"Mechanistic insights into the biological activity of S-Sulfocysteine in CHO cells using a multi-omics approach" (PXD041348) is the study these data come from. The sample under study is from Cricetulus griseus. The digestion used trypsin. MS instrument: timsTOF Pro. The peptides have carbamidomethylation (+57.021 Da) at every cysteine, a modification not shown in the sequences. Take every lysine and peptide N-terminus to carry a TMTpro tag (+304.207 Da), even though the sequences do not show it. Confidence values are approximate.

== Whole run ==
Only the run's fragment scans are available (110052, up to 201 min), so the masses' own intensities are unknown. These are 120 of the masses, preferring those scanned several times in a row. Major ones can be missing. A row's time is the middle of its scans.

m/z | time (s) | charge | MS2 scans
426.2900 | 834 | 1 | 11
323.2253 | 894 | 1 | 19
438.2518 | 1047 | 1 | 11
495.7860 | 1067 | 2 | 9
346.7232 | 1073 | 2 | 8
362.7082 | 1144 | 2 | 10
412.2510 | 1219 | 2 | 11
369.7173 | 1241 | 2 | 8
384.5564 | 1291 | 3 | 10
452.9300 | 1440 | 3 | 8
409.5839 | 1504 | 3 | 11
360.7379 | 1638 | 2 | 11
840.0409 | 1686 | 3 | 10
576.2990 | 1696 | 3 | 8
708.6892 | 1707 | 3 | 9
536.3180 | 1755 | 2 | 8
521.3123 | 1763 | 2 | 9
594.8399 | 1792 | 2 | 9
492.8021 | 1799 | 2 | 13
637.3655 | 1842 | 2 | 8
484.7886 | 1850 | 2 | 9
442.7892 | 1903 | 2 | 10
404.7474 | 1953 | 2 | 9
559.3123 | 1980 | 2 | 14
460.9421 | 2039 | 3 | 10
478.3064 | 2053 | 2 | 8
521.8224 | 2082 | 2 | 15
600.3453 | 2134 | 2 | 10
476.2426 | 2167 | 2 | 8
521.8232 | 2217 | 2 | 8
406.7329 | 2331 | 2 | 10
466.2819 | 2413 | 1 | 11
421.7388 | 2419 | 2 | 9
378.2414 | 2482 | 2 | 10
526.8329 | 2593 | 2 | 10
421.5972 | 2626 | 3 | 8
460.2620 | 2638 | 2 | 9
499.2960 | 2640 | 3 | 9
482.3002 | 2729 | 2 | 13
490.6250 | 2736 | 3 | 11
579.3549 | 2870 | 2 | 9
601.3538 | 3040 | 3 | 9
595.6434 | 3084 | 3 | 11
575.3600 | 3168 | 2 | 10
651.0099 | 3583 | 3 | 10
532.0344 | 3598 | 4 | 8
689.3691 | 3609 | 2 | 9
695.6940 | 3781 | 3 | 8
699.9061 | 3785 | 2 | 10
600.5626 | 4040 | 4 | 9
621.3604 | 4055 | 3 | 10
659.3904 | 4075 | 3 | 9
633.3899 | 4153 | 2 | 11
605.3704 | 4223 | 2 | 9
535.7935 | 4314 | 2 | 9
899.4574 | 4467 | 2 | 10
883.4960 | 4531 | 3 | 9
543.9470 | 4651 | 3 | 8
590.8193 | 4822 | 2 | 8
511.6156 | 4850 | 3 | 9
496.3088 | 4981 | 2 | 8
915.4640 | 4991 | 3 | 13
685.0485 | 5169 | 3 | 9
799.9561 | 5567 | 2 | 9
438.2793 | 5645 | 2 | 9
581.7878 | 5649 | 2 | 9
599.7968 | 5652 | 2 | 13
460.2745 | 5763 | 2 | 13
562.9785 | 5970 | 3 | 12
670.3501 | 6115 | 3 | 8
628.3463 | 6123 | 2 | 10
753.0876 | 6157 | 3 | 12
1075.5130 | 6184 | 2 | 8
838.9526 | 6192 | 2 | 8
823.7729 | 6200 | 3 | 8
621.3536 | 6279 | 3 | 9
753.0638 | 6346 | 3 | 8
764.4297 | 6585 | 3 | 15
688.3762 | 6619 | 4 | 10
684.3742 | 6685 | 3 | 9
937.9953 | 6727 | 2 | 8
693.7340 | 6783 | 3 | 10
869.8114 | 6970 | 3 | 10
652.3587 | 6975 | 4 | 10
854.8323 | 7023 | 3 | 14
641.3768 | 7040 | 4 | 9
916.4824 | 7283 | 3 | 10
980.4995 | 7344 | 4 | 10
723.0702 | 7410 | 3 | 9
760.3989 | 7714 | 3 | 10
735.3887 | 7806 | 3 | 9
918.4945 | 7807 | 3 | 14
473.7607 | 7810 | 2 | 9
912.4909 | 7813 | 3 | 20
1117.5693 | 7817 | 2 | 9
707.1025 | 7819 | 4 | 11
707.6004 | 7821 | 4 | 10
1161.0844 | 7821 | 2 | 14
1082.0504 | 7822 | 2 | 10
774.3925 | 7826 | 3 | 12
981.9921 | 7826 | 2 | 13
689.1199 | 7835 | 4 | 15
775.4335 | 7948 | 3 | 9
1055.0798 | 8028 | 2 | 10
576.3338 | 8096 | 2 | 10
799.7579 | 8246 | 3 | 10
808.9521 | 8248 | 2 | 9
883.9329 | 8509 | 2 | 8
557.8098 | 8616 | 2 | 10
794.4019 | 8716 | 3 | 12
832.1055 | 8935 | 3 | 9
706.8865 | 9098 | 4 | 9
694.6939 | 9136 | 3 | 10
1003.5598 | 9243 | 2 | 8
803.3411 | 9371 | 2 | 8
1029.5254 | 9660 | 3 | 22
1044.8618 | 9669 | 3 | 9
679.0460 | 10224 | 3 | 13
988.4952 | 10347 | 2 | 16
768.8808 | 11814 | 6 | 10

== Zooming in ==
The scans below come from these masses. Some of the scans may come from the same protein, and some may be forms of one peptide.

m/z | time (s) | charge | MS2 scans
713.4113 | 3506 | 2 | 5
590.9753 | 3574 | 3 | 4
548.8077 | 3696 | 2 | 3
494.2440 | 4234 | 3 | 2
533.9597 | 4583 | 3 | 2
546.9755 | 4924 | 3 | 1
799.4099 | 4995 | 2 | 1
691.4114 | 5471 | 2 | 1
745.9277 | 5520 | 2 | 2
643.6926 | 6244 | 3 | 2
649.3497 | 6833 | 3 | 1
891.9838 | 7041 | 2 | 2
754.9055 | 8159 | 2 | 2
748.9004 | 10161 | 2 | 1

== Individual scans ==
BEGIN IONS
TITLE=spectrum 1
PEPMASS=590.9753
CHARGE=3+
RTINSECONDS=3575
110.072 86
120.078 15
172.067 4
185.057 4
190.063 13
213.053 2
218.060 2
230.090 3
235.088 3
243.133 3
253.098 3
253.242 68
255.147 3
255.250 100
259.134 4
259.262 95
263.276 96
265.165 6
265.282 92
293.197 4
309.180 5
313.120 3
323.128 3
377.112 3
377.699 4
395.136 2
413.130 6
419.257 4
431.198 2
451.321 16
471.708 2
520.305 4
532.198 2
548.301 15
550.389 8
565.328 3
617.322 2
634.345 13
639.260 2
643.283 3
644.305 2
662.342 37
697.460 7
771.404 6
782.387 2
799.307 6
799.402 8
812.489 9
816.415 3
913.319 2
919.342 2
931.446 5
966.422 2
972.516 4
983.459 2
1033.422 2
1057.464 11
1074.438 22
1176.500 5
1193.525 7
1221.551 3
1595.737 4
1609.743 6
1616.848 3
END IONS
Assigned peaks: 451.321 [y1], 550.389 [y2], 697.460 [y3], 812.489 [y4], 972.516 [y5], 419.257 [b1], 548.301 [b2], 662.342 [b3], 799.402 [b4], 782.387 [b4-NH3], 471.708 [b5-NH3²⁺], 520.305 [a2], 634.345 [a3], 771.404 [a4], 110.072 [imm. H], 120.078 [imm. F]
Putative peptide: NENHCDFVK
Conf.: 99%
Competing matches: none found
From: Septin (A0A8C2L7V6)

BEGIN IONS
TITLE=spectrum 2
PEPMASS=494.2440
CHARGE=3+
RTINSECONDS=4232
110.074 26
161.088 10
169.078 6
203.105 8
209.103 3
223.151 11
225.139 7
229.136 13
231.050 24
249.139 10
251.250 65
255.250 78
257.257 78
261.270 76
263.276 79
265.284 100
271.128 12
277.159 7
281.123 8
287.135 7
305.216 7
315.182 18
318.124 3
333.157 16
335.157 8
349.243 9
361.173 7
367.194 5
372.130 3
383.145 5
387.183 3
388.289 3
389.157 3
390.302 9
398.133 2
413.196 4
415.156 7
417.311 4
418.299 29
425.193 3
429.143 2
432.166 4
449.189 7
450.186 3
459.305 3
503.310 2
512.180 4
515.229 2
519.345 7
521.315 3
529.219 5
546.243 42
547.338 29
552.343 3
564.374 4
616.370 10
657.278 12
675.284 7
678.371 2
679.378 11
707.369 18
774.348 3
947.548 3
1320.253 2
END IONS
Assigned peaks: 449.189 [y3], 546.243 [y4], 675.284 [y5], 774.348 [y6], 418.299 [b1], 547.338 [b2], 707.369 [b3], 318.124 [y2-NH3], 432.166 [y3-NH3], 529.219 [y4-NH3], 657.278 [y5-H2O], 390.302 [a1], 519.345 [a2], 679.378 [a3]
Putative peptide: LECVEPNCR
Conf.: 99%
Competing matches: none found
From: 60S ribosomal protein L36a-like isoform X2 (Rpl36al, A0A9J7G205)

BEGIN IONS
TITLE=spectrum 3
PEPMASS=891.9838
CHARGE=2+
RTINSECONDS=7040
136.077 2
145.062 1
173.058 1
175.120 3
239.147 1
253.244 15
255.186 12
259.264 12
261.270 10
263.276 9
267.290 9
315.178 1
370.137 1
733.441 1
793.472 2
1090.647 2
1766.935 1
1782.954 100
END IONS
Assigned peaks: 175.120 [y1], 733.441 [b4], 1782.954 [precursor], 136.077 [imm. Y]
Putative peptide: ESLVVNYEDLAAR
Conf.: 60%
Competing matches: none found
From: DNA replication licensing factor MCM2 (Mcm2, G3H7V9), if the peptide is right

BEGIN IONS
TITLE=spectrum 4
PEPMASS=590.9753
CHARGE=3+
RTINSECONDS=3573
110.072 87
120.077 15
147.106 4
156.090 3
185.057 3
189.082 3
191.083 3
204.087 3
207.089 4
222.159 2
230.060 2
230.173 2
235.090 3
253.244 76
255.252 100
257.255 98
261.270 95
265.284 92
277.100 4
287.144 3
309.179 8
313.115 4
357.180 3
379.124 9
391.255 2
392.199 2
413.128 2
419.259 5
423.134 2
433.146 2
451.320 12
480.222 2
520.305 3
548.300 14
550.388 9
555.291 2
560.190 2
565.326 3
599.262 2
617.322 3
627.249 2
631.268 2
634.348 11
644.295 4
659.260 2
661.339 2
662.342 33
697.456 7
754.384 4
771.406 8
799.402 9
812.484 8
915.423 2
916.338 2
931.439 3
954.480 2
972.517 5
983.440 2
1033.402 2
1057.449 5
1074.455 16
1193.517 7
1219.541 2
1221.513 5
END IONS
The same precursor as scan 1 and at about the same time. Shared peaks include that scan's b2, b3, b4, y1, y2, y3, y4 and y5.
Assigned peaks: 451.320 [y1], 550.388 [y2], 697.456 [y3], 812.484 [y4], 972.517 [y5], 555.291 [y6²⁺], 419.259 [b1], 548.300 [b2], 662.342 [b3], 799.402 [b4], 480.222 [b5²⁺], 1074.455 [b6], 520.305 [a2], 634.348 [a3], 771.406 [a4], 423.134 [internal-CDF], 560.190 [internal-HCDF], 110.072 [imm. H]
Putative peptide: NENHCDFVK
Conf.: 99%
Competing matches: none found
From: Septin (A0A8C2L7V6)

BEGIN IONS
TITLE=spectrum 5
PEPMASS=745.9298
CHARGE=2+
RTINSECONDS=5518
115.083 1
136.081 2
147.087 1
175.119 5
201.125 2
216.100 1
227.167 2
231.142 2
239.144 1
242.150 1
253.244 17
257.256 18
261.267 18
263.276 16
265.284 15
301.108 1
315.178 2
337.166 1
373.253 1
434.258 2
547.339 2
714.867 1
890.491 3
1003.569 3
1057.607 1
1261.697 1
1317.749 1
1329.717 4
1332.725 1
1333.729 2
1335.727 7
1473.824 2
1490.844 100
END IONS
Assigned peaks: 175.119 [y1], 1057.607 [y9], 434.258 [b1], 547.339 [b2], 890.491 [b5], 1003.569 [b6], 1490.844 [precursor]
Putative peptide: ELQSQILEAR
Conf.: 90%
Competing matches: none found
From: Dolichol-phosphate mannosyltransferase subunit 3 (Dpm3, G3HC54)

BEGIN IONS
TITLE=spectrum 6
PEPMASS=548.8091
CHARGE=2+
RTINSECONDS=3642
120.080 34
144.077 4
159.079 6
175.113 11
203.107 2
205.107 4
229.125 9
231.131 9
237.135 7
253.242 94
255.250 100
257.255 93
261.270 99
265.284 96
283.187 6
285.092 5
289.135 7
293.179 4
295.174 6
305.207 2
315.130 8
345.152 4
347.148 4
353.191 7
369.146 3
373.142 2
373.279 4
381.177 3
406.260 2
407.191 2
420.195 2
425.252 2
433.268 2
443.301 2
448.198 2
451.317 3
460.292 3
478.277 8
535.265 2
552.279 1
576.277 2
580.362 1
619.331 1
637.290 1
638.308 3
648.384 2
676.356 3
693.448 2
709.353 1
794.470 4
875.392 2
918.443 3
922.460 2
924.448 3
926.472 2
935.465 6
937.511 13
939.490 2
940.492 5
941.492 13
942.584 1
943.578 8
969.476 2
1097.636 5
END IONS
Assigned peaks: 478.277 [y4], 433.268 [b2], 619.331 [b4], 676.356 [b5], 231.131 [y4-NH3²⁺], 576.277 [y5-NH3], 120.080 [imm. F]
Putative peptide: AGADGFVR
Conf.: 90%
Competing matches: none found
From: Protein HTATIP2 (H671_3g10108, A0A061IB05)

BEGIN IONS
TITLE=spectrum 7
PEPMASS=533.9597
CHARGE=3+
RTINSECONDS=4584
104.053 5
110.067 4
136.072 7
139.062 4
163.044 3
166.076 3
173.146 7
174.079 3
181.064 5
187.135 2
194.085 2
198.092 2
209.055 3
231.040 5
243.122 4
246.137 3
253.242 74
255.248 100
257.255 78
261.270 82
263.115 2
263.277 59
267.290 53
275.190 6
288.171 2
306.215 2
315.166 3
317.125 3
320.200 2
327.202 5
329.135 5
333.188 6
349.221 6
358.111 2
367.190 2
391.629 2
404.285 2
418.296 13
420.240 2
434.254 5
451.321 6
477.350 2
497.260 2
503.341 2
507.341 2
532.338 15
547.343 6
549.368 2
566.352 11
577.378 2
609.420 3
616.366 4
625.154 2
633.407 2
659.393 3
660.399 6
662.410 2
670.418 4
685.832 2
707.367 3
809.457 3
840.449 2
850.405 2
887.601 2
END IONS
Assigned peaks: 451.321 [y1], 566.352 [y2], 418.296 [b1], 532.338 [b2], 660.399 [b3], 104.053 [imm. M]
Putative peptide: LNQMDQDK
Conf.: 90%
Competing matches: none found
From: DNA replication licensing factor MCM2 (Mcm2, G3H7V9)

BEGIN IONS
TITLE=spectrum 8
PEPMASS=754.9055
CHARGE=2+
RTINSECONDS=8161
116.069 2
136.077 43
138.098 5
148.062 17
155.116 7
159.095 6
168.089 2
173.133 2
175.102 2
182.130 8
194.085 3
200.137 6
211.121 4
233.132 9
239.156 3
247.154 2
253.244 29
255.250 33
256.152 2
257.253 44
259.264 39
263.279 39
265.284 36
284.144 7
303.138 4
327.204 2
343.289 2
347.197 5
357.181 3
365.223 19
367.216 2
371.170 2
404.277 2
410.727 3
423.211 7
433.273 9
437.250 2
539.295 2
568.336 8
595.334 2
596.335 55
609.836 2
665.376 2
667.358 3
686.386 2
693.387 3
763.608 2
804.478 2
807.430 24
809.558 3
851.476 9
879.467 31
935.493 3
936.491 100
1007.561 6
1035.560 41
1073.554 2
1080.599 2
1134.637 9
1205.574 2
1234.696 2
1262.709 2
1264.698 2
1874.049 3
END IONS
Assigned peaks: 148.062 [y1], 433.273 [b1], 596.335 [b2], 693.387 [b3], 879.467 [b4], 936.491 [b5], 1035.560 [b6], 1134.637 [b7], 1262.709 [b8], 357.181 [y3-H2O], 568.336 [a2], 851.476 [a4], 1007.561 [a6], 1234.696 [a8], 327.204 [internal-VVQ], 539.295 [internal-PWGVV], 667.358 [internal-PWGVVQ], 136.077 [imm. Y]
Putative peptide: QYPWGVVQVE
Conf.: 99%
Competing matches: none found
From: Septin (A0A8C2L7V6)

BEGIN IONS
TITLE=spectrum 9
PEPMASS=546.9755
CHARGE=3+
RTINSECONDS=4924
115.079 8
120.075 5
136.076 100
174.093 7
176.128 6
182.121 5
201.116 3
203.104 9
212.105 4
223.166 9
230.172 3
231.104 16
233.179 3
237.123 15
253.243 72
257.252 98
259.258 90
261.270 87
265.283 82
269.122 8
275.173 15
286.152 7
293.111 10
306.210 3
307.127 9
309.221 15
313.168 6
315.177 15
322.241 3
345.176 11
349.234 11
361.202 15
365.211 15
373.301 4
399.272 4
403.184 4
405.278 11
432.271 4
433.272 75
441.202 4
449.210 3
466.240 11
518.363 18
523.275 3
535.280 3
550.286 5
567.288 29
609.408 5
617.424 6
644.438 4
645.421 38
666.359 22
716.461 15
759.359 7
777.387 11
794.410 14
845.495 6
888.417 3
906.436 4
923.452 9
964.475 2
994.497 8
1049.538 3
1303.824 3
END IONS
Assigned peaks: 466.240 [y3], 567.288 [y4], 666.359 [y5], 794.410 [y6], 923.452 [y7], 994.497 [y8], 433.272 [b1], 645.421 [b3], 716.461 [b4], 845.495 [b5], 286.152 [y2-NH3], 449.210 [y3-NH3], 777.387 [y6-NH3], 906.436 [y7-NH3], 405.278 [a1], 518.363 [a2], 617.424 [a3], 136.076 [imm. Y]
Putative peptide: QLVAEQVTYQR
Conf.: 99%
Competing matches: none found
From: DNA replication licensing factor MCM2 (Mcm2, G3H7V9)

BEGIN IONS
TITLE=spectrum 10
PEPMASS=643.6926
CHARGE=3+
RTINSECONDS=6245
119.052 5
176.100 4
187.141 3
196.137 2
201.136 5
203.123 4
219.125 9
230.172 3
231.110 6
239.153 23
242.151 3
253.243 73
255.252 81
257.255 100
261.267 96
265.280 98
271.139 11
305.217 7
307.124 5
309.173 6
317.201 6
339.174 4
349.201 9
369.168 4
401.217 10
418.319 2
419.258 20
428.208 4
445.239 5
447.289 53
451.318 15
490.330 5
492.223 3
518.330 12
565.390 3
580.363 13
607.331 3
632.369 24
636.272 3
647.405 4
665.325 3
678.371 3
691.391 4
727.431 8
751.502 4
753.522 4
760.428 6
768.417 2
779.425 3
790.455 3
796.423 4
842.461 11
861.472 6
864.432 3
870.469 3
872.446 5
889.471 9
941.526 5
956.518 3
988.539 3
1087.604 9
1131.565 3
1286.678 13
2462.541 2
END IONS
Assigned peaks: 451.318 [y1], 580.363 [y2], 727.431 [y3], 842.461 [y4], 941.526 [y5], 419.258 [b1], 518.330 [b2], 632.369 [b3], 760.428 [b4], 889.471 [b5], 988.539 [b6], 1087.604 [b7], 872.446 [b5-NH3], 490.330 [a2], 861.472 [a5], 305.217 [whole tag]
Putative peptide: NVNQEVVDFEK
Conf.: 99%
Competing matches: none found
From: Protein HTATIP2 (H671_3g10108, A0A061IB05)

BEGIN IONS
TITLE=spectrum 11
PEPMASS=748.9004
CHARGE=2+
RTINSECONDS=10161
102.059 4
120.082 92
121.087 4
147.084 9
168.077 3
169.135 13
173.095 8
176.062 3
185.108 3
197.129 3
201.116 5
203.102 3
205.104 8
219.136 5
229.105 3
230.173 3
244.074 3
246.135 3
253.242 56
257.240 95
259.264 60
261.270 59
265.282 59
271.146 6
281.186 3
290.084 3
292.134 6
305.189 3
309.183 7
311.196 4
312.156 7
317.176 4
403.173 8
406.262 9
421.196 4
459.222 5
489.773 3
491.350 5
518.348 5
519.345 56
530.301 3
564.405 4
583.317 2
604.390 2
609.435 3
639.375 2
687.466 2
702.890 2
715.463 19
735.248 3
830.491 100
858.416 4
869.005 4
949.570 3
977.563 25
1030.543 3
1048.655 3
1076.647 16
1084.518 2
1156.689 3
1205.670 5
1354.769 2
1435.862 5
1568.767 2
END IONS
Assigned peaks: 292.134 [y2], 406.262 [b1], 519.345 [b2], 715.463 [b4], 830.491 [b5], 977.563 [b6], 1205.670 [b8], 491.350 [a2], 949.570 [a6], 312.156 [internal-PVD], 459.222 [internal-PVDF], 120.082 [imm. F], 121.087 [imm. F 13C]
Putative peptide: TLPVDFVECL
Conf.: 99%
Competing matches: none found
From: Formin-like 3 (Fmnl3, A0A8C2LUW2)

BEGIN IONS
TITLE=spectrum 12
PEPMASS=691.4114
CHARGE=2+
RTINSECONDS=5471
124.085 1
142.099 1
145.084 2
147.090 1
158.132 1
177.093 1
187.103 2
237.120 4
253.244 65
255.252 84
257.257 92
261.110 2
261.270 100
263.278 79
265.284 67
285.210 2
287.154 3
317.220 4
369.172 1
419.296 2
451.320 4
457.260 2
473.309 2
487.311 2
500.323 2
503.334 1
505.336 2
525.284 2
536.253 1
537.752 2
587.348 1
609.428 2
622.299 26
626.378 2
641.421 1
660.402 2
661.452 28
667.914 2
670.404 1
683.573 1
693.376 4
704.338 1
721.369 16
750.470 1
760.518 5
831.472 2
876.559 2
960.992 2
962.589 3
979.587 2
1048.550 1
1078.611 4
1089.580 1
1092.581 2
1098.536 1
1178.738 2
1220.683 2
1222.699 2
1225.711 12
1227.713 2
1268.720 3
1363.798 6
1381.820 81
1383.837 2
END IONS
Assigned peaks: none made
Putative peptide: no reliable match

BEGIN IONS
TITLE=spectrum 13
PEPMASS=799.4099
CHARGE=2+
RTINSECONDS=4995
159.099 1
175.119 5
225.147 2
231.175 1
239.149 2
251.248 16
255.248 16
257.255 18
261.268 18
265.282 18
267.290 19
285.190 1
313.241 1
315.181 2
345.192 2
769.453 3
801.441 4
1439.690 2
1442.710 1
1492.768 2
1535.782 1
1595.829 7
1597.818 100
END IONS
Assigned peaks: 175.119 [y1], 1597.818 [precursor]
Putative peptide: GLESMGGSEALSR
Conf.: 60%
Competing matches: none found
From: Formin-like 3 (Fmnl3, A0A8C2LUW2), if the peptide is right

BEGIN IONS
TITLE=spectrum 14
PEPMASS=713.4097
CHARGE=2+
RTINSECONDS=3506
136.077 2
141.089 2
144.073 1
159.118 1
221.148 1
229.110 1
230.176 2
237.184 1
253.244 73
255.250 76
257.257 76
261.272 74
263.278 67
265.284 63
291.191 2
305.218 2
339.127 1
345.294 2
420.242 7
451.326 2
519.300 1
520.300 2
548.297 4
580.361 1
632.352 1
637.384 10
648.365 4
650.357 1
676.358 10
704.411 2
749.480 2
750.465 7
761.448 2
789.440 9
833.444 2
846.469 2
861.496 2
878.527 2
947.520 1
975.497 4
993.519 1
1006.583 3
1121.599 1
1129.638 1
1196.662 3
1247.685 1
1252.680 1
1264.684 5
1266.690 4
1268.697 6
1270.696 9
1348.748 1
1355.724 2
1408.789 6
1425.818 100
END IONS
Assigned peaks: 451.326 [y1], 580.361 [y2], 637.384 [y3], 750.465 [y4], 878.527 [y5], 1006.583 [y6], 420.242 [b1], 548.297 [b2], 676.358 [b3], 789.440 [b4], 846.469 [b5], 975.497 [b6], 861.496 [y5-NH3], 520.300 [a2], 648.365 [a3], 761.448 [a4], 704.411 [precursor-H2O²⁺], 1425.818 [precursor]
Putative peptide: DQQIGEK
Conf.: 90%
Competing matches: none found
From: DNA replication licensing factor MCM2 (Mcm2, G3H7V9)

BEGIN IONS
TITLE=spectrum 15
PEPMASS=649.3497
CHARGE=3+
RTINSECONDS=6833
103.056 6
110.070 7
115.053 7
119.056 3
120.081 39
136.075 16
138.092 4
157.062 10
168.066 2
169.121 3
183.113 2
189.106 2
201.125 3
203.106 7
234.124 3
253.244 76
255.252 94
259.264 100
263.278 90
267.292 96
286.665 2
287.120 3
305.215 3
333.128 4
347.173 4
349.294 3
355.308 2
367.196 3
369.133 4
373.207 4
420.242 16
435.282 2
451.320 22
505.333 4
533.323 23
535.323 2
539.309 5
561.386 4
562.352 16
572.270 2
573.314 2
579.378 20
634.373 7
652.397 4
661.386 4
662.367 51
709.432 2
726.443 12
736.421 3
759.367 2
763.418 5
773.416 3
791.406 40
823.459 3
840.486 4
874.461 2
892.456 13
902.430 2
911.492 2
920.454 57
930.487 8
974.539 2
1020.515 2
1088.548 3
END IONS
Assigned peaks: 451.320 [y1], 579.378 [y2], 726.443 [y3], 840.486 [y4], 420.242 [b1], 533.323 [b2], 662.367 [b3], 791.406 [b4], 920.454 [b5], 562.352 [y2-NH3], 709.432 [y3-NH3], 823.459 [y4-NH3], 902.430 [b5-H2O], 1088.548 [b7-H2O], 505.333 [a2], 634.373 [a3], 763.418 [a4], 892.456 [a5], 120.081 [imm. F], 305.215 [whole tag]
Putative peptide: DLEEEVSNFQK
Conf.: 99%
Competing matches: none found
From: Septin (A0A8C2L7V6)

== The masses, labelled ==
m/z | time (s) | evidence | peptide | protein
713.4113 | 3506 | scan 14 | DQQIGEK | Mcm2
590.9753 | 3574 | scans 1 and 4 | NENHCDFVK | Septin (A0A8C2L7V6)
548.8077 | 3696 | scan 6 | AGADGFVR | Protein HTATIP2 (A0A061IB05)
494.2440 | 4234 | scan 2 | LECVEPNCR | Rpl36al
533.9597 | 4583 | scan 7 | LNQMDQDK | Mcm2
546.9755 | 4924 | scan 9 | QLVAEQVTYQR | Mcm2
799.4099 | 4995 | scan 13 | GLESMGGSEALSR (uncertain) | Fmnl3, if the peptide is right
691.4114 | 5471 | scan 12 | unknown | -
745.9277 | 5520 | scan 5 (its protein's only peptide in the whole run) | ELQSQILEAR | Dpm3 (rests on one peptide)
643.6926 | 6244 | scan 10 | NVNQEVVDFEK | Protein HTATIP2 (A0A061IB05)
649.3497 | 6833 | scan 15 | DLEEEVSNFQK | Septin (A0A8C2L7V6)
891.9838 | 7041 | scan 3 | ESLVVNYEDLAAR (uncertain) | Mcm2, if the peptide is right
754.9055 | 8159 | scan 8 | QYPWGVVQVE | Septin (A0A8C2L7V6)
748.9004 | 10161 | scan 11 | TLPVDFVECL | Fmnl3

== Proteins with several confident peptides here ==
- Scans 1, 4, 8 and 15: 3 peptides of Septin (A0A8C2L7V6). These scans cover residues 254-272 and 387-397 of its 432 residues.
- Scans 6 and 10: 2 peptides of Protein HTATIP2 (H671_3g10108, A0A061IB05). These scans cover residues 97-107 and 132-139 of its 476 residues.
- Scans 7, 9 and 14: 3 peptides of DNA replication licensing factor MCM2 (Mcm2, G3H7V9). These scans cover residues 471-477, 736-743 and 839-849 of its 905 residues. Scan 3 may belong here too.